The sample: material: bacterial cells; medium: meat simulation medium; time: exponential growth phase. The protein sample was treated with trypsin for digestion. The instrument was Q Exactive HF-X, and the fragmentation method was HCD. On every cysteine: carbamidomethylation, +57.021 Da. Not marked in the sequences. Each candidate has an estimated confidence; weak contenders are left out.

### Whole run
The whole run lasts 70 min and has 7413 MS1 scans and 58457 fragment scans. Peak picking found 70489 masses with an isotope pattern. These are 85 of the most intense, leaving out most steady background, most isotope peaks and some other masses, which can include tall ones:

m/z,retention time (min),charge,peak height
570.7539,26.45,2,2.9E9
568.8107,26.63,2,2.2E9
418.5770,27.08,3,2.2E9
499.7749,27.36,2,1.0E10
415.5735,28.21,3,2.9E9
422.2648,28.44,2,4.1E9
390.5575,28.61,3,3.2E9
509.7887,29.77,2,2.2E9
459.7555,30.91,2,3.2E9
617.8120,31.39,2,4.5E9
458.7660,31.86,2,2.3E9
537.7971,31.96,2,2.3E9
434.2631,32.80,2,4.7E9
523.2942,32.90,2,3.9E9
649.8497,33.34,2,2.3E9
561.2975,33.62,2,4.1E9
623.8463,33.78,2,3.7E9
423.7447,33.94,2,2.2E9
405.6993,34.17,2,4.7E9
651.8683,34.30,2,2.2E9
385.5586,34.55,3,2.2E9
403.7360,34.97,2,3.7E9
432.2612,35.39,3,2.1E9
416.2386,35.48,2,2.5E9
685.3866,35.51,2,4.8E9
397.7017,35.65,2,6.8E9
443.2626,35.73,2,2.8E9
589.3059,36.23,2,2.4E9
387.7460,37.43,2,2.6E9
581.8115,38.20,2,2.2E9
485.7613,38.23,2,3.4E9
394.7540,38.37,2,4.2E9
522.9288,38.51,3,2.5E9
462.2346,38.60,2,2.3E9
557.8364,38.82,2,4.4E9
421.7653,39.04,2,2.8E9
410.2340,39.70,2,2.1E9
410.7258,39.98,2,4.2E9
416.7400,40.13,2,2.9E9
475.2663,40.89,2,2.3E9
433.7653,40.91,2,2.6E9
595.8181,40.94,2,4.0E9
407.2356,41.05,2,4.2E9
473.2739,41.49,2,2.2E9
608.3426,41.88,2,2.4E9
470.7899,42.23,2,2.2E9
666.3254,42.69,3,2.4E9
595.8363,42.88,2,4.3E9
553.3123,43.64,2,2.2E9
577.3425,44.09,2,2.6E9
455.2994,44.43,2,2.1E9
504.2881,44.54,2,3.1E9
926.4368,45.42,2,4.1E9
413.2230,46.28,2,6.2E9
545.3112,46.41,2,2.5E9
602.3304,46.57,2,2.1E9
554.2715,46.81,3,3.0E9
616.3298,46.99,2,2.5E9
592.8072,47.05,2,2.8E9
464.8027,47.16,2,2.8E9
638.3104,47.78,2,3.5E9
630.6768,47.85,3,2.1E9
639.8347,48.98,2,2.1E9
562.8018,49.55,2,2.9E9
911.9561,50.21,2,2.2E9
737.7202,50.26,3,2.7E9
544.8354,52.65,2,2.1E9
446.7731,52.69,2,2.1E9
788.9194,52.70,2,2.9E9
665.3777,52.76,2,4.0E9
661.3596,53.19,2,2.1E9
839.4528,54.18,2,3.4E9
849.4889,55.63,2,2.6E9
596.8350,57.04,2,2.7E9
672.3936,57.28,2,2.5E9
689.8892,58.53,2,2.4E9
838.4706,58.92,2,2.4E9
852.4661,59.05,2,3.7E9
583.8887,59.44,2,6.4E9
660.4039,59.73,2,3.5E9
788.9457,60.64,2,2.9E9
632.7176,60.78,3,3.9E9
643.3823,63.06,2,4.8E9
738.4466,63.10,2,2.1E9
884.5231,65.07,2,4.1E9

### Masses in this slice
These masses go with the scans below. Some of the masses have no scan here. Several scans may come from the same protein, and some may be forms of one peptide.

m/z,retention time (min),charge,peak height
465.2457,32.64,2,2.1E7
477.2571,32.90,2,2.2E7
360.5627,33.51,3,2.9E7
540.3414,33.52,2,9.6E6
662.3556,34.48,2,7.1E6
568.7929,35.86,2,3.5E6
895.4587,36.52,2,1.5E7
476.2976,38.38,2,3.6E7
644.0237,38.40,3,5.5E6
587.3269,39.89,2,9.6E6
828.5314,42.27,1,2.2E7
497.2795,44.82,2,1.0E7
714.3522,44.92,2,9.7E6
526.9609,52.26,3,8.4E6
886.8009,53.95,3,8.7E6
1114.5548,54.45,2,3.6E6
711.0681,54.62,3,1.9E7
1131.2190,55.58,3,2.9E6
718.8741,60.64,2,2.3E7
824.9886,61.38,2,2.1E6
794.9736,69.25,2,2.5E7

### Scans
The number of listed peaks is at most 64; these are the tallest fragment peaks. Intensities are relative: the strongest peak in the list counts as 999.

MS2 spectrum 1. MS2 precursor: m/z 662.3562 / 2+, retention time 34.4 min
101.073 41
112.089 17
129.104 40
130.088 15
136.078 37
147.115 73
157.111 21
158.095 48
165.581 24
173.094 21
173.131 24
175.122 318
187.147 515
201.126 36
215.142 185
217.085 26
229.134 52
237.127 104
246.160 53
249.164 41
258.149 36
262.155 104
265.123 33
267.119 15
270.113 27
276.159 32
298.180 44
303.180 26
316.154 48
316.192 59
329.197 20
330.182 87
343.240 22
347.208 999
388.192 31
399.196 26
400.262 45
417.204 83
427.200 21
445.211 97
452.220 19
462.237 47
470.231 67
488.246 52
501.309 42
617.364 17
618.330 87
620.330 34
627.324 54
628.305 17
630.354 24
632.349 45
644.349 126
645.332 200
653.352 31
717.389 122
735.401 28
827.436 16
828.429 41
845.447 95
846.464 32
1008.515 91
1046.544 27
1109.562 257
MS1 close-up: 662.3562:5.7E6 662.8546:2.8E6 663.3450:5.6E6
Best candidate: TITYQSETGPVK
Confidence in the match: 0.99
Other contenders: nothing close
Fragment ions: 187.147 [a2+]; 1109.562 [y10+]; 215.142 [b2+]; 717.389 [y7+]; 845.447 [y8+]; 1008.515 [y9+]; 147.115 [y1+]; 316.192 [b3+]; 400.262 [y4+]; 298.180 [b3-H2O+]; 501.309 [y5+]; 101.073 [Q immonium]; 828.429 [y8-NH3+]; 129.104 [y1-H2O+]; 136.078 [Y immonium]; 653.352 [parent-H2O++]; 630.354 [y6+]; 343.240 [y3+]; 827.436 [y8-H2O+]; 130.088 [y1-NH3+]

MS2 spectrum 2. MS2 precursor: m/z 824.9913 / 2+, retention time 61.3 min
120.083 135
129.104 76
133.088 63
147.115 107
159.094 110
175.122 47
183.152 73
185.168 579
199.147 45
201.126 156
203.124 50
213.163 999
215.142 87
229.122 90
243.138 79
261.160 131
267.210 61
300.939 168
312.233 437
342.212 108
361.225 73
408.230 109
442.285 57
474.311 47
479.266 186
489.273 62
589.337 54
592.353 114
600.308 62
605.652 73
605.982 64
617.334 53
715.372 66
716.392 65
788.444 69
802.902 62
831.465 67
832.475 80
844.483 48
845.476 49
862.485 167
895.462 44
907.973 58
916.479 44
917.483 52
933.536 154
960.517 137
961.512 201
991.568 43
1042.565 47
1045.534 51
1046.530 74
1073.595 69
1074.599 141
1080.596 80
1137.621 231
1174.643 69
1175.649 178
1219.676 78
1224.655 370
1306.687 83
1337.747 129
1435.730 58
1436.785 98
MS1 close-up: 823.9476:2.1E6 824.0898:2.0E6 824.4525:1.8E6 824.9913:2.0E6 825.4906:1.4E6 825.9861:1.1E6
Best candidate: IVVLSGFAGNVLAFNK
Confidence in the match: 0.99
Other contenders: nothing close
Fragment ions: 213.163 [b2+]; 185.168 [a2+]; 312.233 [b3+]; 1224.655 [y12+]; 1137.621 [y11+]; 479.266 [y4+]; 862.485 [y8+]; 201.126 [internal-LS]; 933.536 [y9+]; 120.083 [F immonium]; 261.160 [y2+]; 1337.747 [y13+]; 592.353 [y5+]; 408.230 [y3+]; 147.115 [y1+]; 1080.596 [y10+]; 129.104 [y1-H2O+]; 788.444 [y7-NH3+]; 199.147 [internal-VV]
Likely co-fragmented peptide: VLEMTIEELDLSVR (2+), giving 175.122 [y1+]; 361.225 [y3+]; 474.311 [y4+]; 589.337 [y5+]; 831.465 [y7+]; 960.517 [y8+]; 1073.595 [y9+]; 1174.643 [y10+]

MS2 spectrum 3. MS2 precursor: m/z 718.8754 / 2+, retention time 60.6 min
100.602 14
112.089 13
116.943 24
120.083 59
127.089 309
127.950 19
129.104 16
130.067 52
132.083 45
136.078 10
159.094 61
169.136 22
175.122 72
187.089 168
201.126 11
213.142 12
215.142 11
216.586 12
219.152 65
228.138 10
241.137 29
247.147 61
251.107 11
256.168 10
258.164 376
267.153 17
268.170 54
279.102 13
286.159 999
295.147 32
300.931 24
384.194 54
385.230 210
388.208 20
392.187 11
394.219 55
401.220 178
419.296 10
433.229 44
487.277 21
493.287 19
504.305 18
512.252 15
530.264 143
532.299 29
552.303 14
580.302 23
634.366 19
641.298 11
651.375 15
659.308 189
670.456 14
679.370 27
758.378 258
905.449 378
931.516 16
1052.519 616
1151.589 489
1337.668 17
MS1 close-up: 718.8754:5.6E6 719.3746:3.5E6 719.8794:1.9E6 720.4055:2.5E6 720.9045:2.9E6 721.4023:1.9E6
Best candidate: VWVFFVEEPER
Confidence in the match: 0.99
Other contenders: nothing close
Fragment ions: 286.159 [b2+]; 1052.519 [y8+]; 1151.589 [y9+]; 905.449 [y7+]; 258.164 [a2+]; 758.378 [y6+]; 385.230 [b3+]; 659.308 [y5+]; 401.220 [y3+]; 530.264 [y4+]; 175.122 [y1+]; 219.152 [internal-VF-CO]; 247.147 [internal-VF]; 159.094 [W immonium]; 120.083 [F immonium]; 394.219 [internal-VFF]; 384.194 [y3-NH3+]; 433.229 [internal-WVF]; 295.147 [internal-FF]; 532.299 [b4+]; 679.370 [b5+]; 580.302 [internal-WVFF]; 493.287 [internal-VFFV]; 504.305 [a4+]; 267.153 [internal-FF-CO]; 1337.668 [y10+]; 651.375 [a5+]; 512.252 [y4-H2O+]; 112.089 [R-NH3 immonium]; 641.298 [y5-H2O+]

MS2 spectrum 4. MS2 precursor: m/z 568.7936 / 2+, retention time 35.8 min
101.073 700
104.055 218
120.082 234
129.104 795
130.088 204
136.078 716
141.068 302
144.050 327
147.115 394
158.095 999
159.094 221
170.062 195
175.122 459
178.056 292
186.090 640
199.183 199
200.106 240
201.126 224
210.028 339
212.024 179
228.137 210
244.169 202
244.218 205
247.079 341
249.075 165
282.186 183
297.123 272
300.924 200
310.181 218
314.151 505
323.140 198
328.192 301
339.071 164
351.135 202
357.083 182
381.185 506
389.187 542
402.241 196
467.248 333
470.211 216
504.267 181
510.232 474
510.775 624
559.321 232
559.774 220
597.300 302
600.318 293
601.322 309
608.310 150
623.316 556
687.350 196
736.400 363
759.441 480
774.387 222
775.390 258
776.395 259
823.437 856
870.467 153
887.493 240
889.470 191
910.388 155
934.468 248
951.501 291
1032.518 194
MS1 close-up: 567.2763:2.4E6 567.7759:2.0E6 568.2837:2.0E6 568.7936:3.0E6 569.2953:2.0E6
Best candidate: NAQSLLESM[Oxidation]K
Confidence in the match: 0.99
Other contenders: nothing close
Fragment ions: 158.095 [a2+]; 823.437 [y7+]; 129.104 [y1-H2O+]; 101.073 [Q immonium]; 186.090 [b2+]; 623.316 [y5+]; 381.185 [y3+]; 314.151 [b3+]; 759.441 [y7-CH4SO+]; 510.232 [y4+]; 147.115 [y1+]; 736.400 [y6+]; 467.248 [y8-H2O++]; 951.501 [y8+]; 297.123 [b3-NH3+]; 934.468 [y8-NH3+]; 887.493 [y8-CH4SO+]; 559.321 [y5-CH4SO+]; 104.055 [M immonium]; 130.088 [y1-NH3+]

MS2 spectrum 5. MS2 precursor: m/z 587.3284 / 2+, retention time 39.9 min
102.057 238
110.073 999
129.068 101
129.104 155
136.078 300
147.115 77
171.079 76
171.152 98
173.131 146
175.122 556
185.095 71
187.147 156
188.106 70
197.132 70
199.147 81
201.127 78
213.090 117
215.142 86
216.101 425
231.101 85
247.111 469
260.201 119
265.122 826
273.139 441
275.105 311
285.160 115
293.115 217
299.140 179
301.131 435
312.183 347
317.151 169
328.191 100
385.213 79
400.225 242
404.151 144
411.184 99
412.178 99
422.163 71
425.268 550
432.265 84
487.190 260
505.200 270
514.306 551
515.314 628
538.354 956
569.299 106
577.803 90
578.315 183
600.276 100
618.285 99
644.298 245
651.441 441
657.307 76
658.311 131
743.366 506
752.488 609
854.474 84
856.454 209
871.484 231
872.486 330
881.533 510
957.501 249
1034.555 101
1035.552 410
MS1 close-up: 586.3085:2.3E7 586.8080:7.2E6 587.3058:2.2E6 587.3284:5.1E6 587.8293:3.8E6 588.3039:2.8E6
Best candidate: EYETIIIHR
Confidence in the match: 0.99
Other contenders: nothing close
Fragment ions: 110.073 [H immonium]; 538.354 [y4+]; 265.122 [a2+]; 752.488 [y6+]; 175.122 [y1+]; 425.268 [y3+]; 881.533 [y7+]; 651.441 [y5+]; 312.183 [y2+]; 275.105 [b2-H2O+]; 136.078 [Y immonium]; 505.200 [b4-H2O+]; 102.057 [a1+]; 293.115 [b2+]; 578.315 [parent-H2O++]; 187.147 [internal-TI-CO]; 404.151 [b3-H2O+]; 213.090 [internal-ET-H2O]; 618.285 [b5-H2O+]; 215.142 [internal-TI]; 231.101 [internal-ET]; 432.265 [y7-H2O++]; 422.163 [b3+]; 197.132 [internal-TI-H2O]

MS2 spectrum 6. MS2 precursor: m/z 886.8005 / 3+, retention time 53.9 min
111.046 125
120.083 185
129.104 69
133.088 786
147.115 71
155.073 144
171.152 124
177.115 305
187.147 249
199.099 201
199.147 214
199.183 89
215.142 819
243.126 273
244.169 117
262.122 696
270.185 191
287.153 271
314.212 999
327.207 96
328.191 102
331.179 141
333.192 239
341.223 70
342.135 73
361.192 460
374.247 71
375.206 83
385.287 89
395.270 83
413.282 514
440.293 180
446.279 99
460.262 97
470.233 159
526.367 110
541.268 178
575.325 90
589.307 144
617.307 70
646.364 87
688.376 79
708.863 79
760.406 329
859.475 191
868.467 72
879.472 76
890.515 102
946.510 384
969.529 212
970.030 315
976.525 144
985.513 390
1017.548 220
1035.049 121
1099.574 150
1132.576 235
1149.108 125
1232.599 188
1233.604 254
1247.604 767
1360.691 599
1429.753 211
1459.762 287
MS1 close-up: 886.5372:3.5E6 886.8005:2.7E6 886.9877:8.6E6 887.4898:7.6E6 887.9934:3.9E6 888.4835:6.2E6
Best candidate: FNVVEVPDEKAPENLSAAEMIQVK selected as M+1
Confidence in the match: 0.90
Other contenders: nothing close
Fragment ions: 262.122 [b2+]; 361.192 [b3+]; 985.513 [y18++]; 1429.753 [y13+]; 120.083 [F immonium]; 541.268 [internal-PDEKA]; 470.233 [internal-PDEK]; 1099.574 [y20++]; 589.307 [b5+]; 976.525 [y9+]; 1149.108 [y21++]; 1035.049 [y19++]; 244.169 [y4++]; 328.191 [internal-VVE]; 460.262 [b4+]; 688.376 [b6+]; 879.472 [y16++]; 342.135 [internal-PDE]; 147.115 [y1+]; 374.247 [y3+]; 341.223 [internal-IQV]; 129.104 [y1-H2O+]

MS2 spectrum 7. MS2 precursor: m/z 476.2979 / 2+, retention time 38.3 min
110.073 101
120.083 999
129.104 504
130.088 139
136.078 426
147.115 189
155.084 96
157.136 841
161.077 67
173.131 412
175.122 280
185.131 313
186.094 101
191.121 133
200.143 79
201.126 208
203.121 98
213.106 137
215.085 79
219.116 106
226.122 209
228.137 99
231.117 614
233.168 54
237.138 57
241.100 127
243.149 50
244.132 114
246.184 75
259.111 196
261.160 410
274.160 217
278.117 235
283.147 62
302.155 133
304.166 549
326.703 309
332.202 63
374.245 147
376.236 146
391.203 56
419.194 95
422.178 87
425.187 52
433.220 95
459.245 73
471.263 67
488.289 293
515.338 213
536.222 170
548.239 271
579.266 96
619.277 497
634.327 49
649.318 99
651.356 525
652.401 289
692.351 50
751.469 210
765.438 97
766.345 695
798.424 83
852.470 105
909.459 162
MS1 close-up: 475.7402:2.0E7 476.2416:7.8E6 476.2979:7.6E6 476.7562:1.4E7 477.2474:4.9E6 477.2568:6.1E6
Best candidate: SIVHNILR
Confidence in the match: 0.95
Other contenders: nothing close
Fragment ions: 173.131 [a2+]; 326.703 [y5++]; 652.401 [y5+]; 175.122 [y1+]; 515.338 [y4+]; 751.469 [y6+]; 201.126 [b2+]; 376.236 [y6++]; 110.073 [H immonium]

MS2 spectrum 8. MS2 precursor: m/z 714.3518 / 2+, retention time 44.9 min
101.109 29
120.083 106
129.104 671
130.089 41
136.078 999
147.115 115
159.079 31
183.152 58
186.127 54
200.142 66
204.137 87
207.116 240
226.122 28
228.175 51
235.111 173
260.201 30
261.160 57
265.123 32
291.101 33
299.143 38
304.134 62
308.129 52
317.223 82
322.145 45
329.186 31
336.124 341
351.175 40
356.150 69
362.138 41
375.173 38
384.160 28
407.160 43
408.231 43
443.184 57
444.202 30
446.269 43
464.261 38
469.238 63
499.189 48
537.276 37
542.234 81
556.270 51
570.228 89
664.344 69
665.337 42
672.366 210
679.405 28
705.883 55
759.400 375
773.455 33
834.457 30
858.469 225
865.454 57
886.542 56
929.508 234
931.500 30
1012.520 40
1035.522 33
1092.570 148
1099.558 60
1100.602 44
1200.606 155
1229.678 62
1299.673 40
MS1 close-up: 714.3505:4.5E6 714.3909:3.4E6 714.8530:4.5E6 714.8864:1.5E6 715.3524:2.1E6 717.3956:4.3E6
Best candidate: DGYYAVSPEEIGK
Confidence in the match: 0.99
Other contenders: nothing close
Fragment ions: 136.078 [Y immonium]; 129.104 [y1-H2O+]; 759.400 [y7+]; 336.124 [b3+]; 207.116 [internal-YA-CO]; 929.508 [y9+]; 858.469 [y8+]; 672.366 [y6+]; 235.111 [internal-YA]; 1092.570 [y10+]; 147.115 [y1+]; 570.228 [b5+]; 204.137 [y2+]; 317.223 [y3+]; 542.234 [a5+]; 356.150 [internal-PEE]; 469.238 [internal-PEEI]; 443.184 [internal-SPEE]; 186.127 [y2-H2O+]; 308.129 [a3+]; 499.189 [b4+]; 446.269 [y4+]; 130.089 [y1-NH3+]; 101.109 [K immonium]; 384.160 [internal-GYY]
Likely co-fragmented peptide: KVTSFSLQEFNK (2+), giving 228.175 [b2+]; 261.160 [y2+]; 408.231 [y3+]; 537.276 [y4+]; 665.337 [y5+]; 865.454 [y7+]; 1012.520 [y8+]; 1099.558 [y9+]; 1200.606 [y10+]; 1299.673 [y11+]

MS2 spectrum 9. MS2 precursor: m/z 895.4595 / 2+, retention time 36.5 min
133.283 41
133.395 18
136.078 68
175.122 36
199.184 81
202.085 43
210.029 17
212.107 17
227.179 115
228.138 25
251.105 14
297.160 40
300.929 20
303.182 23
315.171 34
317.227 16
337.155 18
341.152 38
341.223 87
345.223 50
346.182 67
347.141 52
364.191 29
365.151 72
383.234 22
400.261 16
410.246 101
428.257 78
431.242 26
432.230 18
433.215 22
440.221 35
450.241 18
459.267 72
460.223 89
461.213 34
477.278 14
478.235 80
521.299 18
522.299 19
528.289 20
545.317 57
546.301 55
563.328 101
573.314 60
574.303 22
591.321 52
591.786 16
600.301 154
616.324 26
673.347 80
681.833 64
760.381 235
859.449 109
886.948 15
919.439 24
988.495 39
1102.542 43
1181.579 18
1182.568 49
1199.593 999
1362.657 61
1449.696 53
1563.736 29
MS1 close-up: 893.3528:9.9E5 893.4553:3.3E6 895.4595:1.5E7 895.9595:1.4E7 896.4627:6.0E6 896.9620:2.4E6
Best candidate: ILNSYPNEVSGGQQQR
Confidence in the match: 0.99
Other contenders: nothing close
Fragment ions: 1199.593 [y11+]; 760.381 [y7+]; 600.301 [y11++]; 227.179 [b2+]; 859.449 [y8+]; 563.328 [a5+]; 410.246 [b4-H2O+]; 341.223 [b3+]; 199.184 [a2+]; 673.347 [y6+]; 478.235 [internal-LNSY]; 428.257 [b4+]; 365.151 [internal-NSY]; 136.078 [Y immonium]; 681.833 [y12++]; 1362.657 [y12+]; 573.314 [b5-H2O+]; 1449.696 [y13+]; 347.141 [internal-NSY-H2O]; 591.321 [b5+]; 1182.568 [y11-NH3+]; 202.085 [internal-NS]; 1102.542 [y10+]; 297.160 [internal-LNS-H2O]; 988.495 [y9+]; 341.152 [internal-PNE]; 175.122 [y1+]; 440.221 [internal-PNEV]; 315.171 [internal-LNS]; 1563.736 [y14+]; 616.324 [y5+]; 431.242 [y3+]; 228.138 [internal-LN]; 303.182 [y2+]; 1181.579 [y11-H2O+]; 212.107 [internal-PN]; 591.786 [y11-NH3++]; 400.261 [a4+]; 886.948 [parent-NH3++]; 251.105 [internal-SY]

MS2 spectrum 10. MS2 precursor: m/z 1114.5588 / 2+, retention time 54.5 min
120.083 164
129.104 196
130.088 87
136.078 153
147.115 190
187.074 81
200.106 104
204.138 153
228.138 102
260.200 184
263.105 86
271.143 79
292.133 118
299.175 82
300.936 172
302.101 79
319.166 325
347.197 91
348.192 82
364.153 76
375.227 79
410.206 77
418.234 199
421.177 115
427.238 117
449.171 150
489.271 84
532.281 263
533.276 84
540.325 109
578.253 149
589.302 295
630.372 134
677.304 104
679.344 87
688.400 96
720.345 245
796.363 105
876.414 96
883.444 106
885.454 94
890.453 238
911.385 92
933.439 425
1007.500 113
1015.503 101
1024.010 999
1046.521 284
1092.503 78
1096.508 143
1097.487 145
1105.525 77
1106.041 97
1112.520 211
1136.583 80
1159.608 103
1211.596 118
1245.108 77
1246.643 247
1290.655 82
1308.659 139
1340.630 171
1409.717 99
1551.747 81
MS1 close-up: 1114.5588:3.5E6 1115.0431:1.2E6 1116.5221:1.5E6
Best candidate: DVSFEVDKGDFVGIMGPSGSGK
Confidence in the match: 0.90
Other contenders: nothing close
Fragment ions: 589.302 [y7+]; 532.281 [y6+]; 720.345 [y8+]; 890.453 [y10+]; 129.104 [y1-H2O+]; 147.115 [y1+]; 120.083 [F immonium]; 204.138 [y2+]; 578.253 [b5+]; 1308.659 [y14+]; 1007.500 [y20++]; 1106.041 [parent-NH3++]; 130.088 [y1-NH3+]; 348.192 [y4+]; 1136.583 [y12+]; 1092.503 [b10+]; 364.153 [internal-SFE]

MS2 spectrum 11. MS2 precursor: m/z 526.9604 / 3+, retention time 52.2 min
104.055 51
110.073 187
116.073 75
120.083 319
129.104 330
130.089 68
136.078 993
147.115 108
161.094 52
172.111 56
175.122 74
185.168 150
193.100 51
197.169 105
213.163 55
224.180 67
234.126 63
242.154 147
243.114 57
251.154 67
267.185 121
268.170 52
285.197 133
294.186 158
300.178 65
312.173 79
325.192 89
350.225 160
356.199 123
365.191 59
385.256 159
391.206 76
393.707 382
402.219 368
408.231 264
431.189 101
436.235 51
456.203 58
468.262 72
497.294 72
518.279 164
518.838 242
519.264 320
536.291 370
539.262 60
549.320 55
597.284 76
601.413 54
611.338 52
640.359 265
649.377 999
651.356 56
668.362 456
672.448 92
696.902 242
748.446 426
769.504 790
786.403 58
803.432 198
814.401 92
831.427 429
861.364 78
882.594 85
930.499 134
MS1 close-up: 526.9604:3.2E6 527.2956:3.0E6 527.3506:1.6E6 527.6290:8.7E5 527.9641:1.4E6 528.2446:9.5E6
Best candidate: VLHFNGYVLQNFK
Confidence in the match: 0.99
Other contenders: nothing close
Fragment ions: 649.377 [y5+]; 136.078 [Y immonium]; 668.362 [b6+]; 831.427 [b7+]; 748.446 [y6+]; 536.291 [y4+]; 129.104 [y1-H2O+]; 519.264 [y4-NH3+]; 120.083 [F immonium]; 408.231 [y3+]; 803.432 [a7+]; 110.073 [H immonium]; 518.279 [y4-H2O+]; 350.225 [b3+]; 294.186 [y2+]; 185.168 [a2+]; 242.154 [internal-LQ]; 930.499 [b8+]; 356.199 [internal-LQN]; 147.115 [y1+]; 814.401 [b7-NH3+]; 325.192 [y5++]; 391.206 [y3-NH3+]; 497.294 [b4+]; 130.089 [y1-NH3+]; 251.154 [internal-LH]; 456.203 [internal-HFNG]; 243.114 [internal-QN]; 213.163 [b2+]; 611.338 [b5+]

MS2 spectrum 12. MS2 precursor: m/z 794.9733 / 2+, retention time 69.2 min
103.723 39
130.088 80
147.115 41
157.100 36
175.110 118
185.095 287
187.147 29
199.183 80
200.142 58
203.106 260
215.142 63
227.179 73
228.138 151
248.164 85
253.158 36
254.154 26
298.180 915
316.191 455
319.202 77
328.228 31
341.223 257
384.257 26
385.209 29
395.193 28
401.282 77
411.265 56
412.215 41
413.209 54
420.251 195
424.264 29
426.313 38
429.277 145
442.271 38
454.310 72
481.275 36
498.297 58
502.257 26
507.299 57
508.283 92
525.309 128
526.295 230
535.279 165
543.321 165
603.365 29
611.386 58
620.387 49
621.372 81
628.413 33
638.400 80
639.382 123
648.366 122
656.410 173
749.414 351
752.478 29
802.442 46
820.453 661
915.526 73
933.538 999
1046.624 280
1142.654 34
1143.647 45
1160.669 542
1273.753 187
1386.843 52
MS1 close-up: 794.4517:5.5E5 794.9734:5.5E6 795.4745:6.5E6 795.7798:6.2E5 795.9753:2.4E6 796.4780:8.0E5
Best candidate: TTLLNILATLDTATK
Confidence in the match: 0.99
Other contenders: nothing close
Fragment ions: 933.538 [y9+]; 298.180 [b3-H2O+]; 820.453 [y8+]; 1160.669 [y11+]; 316.191 [b3+]; 749.414 [y7+]; 185.095 [b2-H2O+]; 1046.624 [y10+]; 203.106 [b2+]; 341.223 [internal-LLN]; 526.295 [b5-NH3+]; 420.251 [y4+]; 1273.753 [y12+]; 656.410 [b6+]; 535.279 [y5+]; 543.321 [b5+]; 228.138 [internal-LN]; 429.277 [b4+]; 525.309 [b5-H2O+]; 639.382 [b6-NH3+]; 648.366 [y6+]; 175.110 [a2+]; 248.164 [y2+]; 638.400 [b6-H2O+]; 199.183 [internal-LL-CO]; 130.088 [y1-NH3+]; 401.282 [a4+]; 319.202 [y3+]; 227.179 [internal-LL]; 915.526 [y9-H2O+]; 454.310 [internal-LLNI]; 215.142 [internal-TL]; 200.142 [internal-LN-CO]; 411.265 [b4-H2O+]; 1386.843 [y13+]; 802.442 [y8-H2O+]; 1143.647 [y11-NH3+]; 147.115 [y1+]; 442.271 [internal-TLLN]; 1142.654 [y11-H2O+]; 628.413 [a6+]; 328.228 [internal-TLL]; 187.147 [internal-TL-CO]

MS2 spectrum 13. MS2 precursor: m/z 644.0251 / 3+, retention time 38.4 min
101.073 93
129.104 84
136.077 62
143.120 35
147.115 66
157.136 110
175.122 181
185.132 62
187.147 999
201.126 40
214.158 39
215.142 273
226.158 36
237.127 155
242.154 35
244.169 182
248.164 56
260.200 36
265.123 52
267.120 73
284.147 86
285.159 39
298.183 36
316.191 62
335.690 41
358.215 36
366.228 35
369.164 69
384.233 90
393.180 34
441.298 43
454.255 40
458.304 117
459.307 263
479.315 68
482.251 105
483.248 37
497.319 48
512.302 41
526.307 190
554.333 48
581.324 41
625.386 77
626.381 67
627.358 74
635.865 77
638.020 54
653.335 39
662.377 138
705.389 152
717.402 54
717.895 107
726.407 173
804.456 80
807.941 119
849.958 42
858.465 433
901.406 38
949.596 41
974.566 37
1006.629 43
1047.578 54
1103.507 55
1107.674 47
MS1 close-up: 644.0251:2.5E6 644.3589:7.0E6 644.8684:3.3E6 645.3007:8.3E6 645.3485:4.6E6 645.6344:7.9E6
Compared with scan 1, the neutral mass is about 606.36 Da heavier. Shared peaks include that scan's b2+, b3+ and y1+. Shifted by that mass: that scan's y3+ to 949.596 (y9+ here), y4+ to 1006.629 (y10+ here), y5+ to 1107.674 (y11+ here).
Best candidate: TITYQSETGPVKVPANPK
Confidence in the match: 0.99
Other contenders: nothing close
Fragment ions: 187.147 [a2+]; 858.465 [y16++]; 215.142 [b2+]; 526.307 [y5+]; 244.169 [y2+]; 726.407 [y14++]; 237.127 [internal-TY-CO]; 662.377 [y13++]; 807.941 [y15++]; 717.895 [y14-NH3++]; 101.073 [Q immonium]; 129.104 [y1-H2O+]; 147.115 [y1+]; 136.077 [Y immonium]; 316.191 [b3+]; 717.402 [y14-H2O++]; 638.020 [parent-H2O+++]; 265.123 [internal-TY]; 554.333 [y11++]; 1107.674 [y11+]; 1006.629 [y10+]; 849.958 [y16-NH3++]; 949.596 [y9+]; 226.158 [y2-H2O+]; 298.183 [b3-H2O+]; 358.215 [y3+]; 393.180 [internal-TYQ]

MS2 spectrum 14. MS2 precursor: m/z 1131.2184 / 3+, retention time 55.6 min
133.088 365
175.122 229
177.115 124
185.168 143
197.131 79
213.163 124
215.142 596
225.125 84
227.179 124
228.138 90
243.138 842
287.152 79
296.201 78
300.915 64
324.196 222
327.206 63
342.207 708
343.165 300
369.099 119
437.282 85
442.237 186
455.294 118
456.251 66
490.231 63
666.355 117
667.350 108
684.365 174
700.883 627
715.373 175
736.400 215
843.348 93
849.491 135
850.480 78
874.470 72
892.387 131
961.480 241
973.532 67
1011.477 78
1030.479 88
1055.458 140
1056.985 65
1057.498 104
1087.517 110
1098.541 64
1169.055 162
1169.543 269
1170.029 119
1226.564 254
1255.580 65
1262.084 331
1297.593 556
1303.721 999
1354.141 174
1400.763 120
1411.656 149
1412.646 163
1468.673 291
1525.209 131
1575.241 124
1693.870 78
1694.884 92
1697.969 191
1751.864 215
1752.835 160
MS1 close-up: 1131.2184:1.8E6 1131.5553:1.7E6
Best candidate: EIVINDIAADYNGGGHPLASGATVYSWEEADR selected as M+1
Confidence in the match: 0.90
Other contenders: nothing close
Fragment ions: 243.138 [b2+]; 342.207 [b3+]; 215.142 [a2+]; 1297.593 [y25++]; 1262.084 [y24++]; 343.165 [internal-IND]; 1468.673 [y28++]; 1226.564 [y23++]; 175.122 [y1+]; 324.196 [b3-H2O+]; 1751.864 [y16+]; 442.237 [internal-VIND]; 684.365 [b6+]; 1354.141 [y26++]; 1169.055 [y22++]; 1411.656 [y27++]; 185.168 [internal-IV-CO]; 1055.458 [y8+]; 892.387 [y7+]; 1525.209 [y29++]; 213.163 [internal-IV]; 455.294 [b4+]; 666.355 [b6-H2O+]; 1087.517 [y21++]; 667.350 [b6-NH3+]; 228.138 [internal-IN]; 1030.479 [y20++]; 437.282 [b4-H2O+]; 225.125 [b2-H2O+]; 850.480 [b8-H2O+]; 456.251 [internal-INDI]; 1255.580 [y10+]; 490.231 [y4+]; 327.206 [internal-VIN]

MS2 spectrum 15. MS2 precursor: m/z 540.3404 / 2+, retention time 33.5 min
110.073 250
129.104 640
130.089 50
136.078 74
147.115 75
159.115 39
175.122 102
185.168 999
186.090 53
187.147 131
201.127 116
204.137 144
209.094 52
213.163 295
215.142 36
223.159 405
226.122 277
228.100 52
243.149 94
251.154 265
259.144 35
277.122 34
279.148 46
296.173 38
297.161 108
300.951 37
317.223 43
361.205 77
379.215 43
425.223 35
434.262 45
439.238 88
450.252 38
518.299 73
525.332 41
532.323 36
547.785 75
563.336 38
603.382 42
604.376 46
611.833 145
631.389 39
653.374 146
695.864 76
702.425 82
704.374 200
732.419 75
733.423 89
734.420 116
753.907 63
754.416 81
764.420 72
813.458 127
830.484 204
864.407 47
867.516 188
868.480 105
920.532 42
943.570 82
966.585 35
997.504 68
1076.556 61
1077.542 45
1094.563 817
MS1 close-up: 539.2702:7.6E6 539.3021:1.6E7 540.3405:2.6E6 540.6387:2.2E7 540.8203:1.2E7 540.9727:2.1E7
Best candidate: IVTIQHLQK
Confidence in the match: 0.98
Other contenders: nothing close
Fragment ions: 185.168 [a2+]; 129.104 [y1-H2O+]; 213.163 [b2+]; 110.073 [H immonium]; 867.516 [y7+]; 147.115 [y1+]; 130.089 [y1-NH3+]; 434.262 [y7++]; 966.585 [y8+]
Likely co-fragmented peptide: HIQAISNLGK (2+), giving 204.137 [y2+]; 251.154 [b2+]; 317.223 [y3+]; 379.215 [b3+]; 450.252 [b4+]; 518.299 [y5+]; 563.336 [b5+]; 631.389 [y6+]; 702.425 [y7+]; 764.420 [b7+]; 830.484 [y8+]; 943.570 [y9+]

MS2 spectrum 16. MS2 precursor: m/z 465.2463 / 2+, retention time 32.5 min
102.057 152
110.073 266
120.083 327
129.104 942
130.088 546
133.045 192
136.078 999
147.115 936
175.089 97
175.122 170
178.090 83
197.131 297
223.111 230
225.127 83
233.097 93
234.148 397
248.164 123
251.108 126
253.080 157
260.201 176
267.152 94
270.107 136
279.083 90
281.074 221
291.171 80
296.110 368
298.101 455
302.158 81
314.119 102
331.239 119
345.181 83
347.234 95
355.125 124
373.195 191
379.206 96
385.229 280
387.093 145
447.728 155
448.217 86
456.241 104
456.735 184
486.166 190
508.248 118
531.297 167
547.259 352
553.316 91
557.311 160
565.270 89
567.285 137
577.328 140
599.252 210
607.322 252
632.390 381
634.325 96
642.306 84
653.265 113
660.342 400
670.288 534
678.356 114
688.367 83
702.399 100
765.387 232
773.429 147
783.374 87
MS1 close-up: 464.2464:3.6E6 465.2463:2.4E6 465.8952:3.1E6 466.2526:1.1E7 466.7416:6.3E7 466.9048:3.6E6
Best candidate: CHGMIAIK
Confidence in the match: 0.99
Other contenders: nothing close
Fragment ions: 129.104 [y1-H2O+]; 147.115 [y1+]; 130.088 [y1-NH3+]; 670.288 [b6+]; 298.101 [b2+]; 632.390 [y6+]; 385.229 [y7++]; 110.073 [H immonium]; 599.252 [b5+]; 133.045 [a1+]; 373.195 [internal-GMIA]; 486.166 [b4+]; 456.735 [parent-NH3++]; 260.201 [y2+]; 270.107 [a2+]; 355.125 [b3+]; 331.239 [y3+]; 456.241 [parent-H2O++]; 783.374 [b7+]; 302.158 [internal-GMI]

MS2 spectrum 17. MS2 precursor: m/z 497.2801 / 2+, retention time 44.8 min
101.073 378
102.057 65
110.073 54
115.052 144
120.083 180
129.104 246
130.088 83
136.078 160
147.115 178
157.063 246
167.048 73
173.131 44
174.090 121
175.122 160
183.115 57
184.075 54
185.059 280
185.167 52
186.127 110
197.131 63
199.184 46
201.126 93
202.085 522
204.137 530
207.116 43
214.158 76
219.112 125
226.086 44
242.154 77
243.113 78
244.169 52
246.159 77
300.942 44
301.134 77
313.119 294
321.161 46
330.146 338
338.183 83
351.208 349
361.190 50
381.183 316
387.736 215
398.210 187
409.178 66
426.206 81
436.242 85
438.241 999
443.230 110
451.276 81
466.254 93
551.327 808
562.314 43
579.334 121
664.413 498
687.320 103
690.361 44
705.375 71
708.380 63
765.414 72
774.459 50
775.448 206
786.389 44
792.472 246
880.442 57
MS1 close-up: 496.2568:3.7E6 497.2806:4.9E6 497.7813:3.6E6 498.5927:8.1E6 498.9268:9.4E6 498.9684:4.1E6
Best candidate: SNQLISFGK
Confidence in the match: 0.99
Other contenders: nothing close
Fragment ions: 438.241 [y4+]; 551.327 [y5+]; 204.137 [y2+]; 202.085 [b2+]; 664.413 [y6+]; 101.073 [Q immonium]; 351.208 [y3+]; 330.146 [b3+]; 313.119 [b3-NH3+]; 185.059 [b2-NH3+]; 792.472 [y7+]; 129.104 [y1-H2O+]; 387.736 [y7-H2O++]; 775.448 [y7-NH3+]; 120.083 [F immonium]; 147.115 [y1+]; 174.090 [a2+]; 186.127 [y2-H2O+]; 443.230 [b4+]; 201.126 [internal-IS]; 130.088 [y1-NH3+]; 426.206 [b4-NH3+]; 243.113 [internal-NQ]; 242.154 [internal-QL]; 214.158 [internal-QL-CO]; 183.115 [internal-IS-H2O]; 184.075 [b2-H2O+]; 774.459 [y7-H2O+]; 173.131 [internal-IS-CO]

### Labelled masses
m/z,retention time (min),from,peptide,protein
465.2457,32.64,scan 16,CHGMIAIK,ftsA
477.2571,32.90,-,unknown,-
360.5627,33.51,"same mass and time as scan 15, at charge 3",IVTIQHLQK,yxdL
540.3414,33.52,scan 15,IVTIQHLQK,yxdL
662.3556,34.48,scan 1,TITYQSETGPVK,ABC transporter substrate-binding protein (A0A1D2KS97)
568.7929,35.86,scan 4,NAQSLLESM[Oxidation]K,yxdL
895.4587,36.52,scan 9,ILNSYPNEVSGGQQQR,yxdL
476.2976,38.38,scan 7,SIVHNILR,ftsA
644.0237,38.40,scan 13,TITYQSETGPVKVPANPK,ABC transporter substrate-binding protein (A0A1D2KS97)
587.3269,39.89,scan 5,EYETIIIHR,Bifunctional oligoribonuclease/PAP phosphatase NrnA (A0A1D2K8M1)
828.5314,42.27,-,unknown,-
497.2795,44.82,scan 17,SNQLISFGK,rlmH
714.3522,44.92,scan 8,DGYYAVSPEEIGK,ABC transporter substrate-binding protein (A0A1D2KS97)
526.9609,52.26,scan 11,VLHFNGYVLQNFK,Bifunctional oligoribonuclease/PAP phosphatase NrnA (A0A1D2K8M1)
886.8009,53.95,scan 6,FNVVEVPDEKAPENLSAAEMIQVK selected as M+1,rlmH
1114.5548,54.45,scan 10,DVSFEVDKGDFVGIMGPSGSGK,yxdL
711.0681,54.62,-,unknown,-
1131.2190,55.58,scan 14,EIVINDIAADYNGGGHPLASGATVYSWEEADR selected as M+1,Bifunctional oligoribonuclease/PAP phosphatase NrnA (A0A1D2K8M1)
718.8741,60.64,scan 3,VWVFFVEEPER,Bifunctional oligoribonuclease/PAP phosphatase NrnA (A0A1D2K8M1)
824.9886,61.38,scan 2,IVVLSGFAGNVLAFNK,ABC transporter substrate-binding protein (A0A1D2KS97)
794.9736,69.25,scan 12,TTLLNILATLDTATK,yxdL

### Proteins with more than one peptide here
- Scans 1, 2, 8 and 13: 4 peptides of ABC transporter substrate-binding protein (BTBSAS_10010, A0A1D2KS97). These scans cover residues 38-55, 57-72 and 229-241 of its 307 residues.
- Scans 3, 5, 11 and 14: 4 peptides of Bifunctional oligoribonuclease/PAP phosphatase NrnA (CNY62_08760, A0A1D2K8M1). These scans cover residues 11-19, 196-208, 249-259 and 268-299 of its 309 residues.
- Scans 4, 9, 10, 12 and 15: 5 peptides of ABC transporter (ATP-binding protein) efflux of cationic peptides bacitracin ABC efflux transporter (yxdL, A0A1D2L950). These scans cover residues 5-13, 28-64, 139-154 and 181-190 of its 252 residues.
- Scans 6 and 17: 2 peptides of Ribosomal RNA large subunit methyltransferase H (rlmH, A0A1D2LF38). These scans cover residues 33-56 and 121-129 of its 159 residues.
- Scans 7 and 16: 2 peptides of Cell division protein FtsA (ftsA, A0A1D2LTL3). These scans cover residues 89-96 and 164-171 of its 419 residues.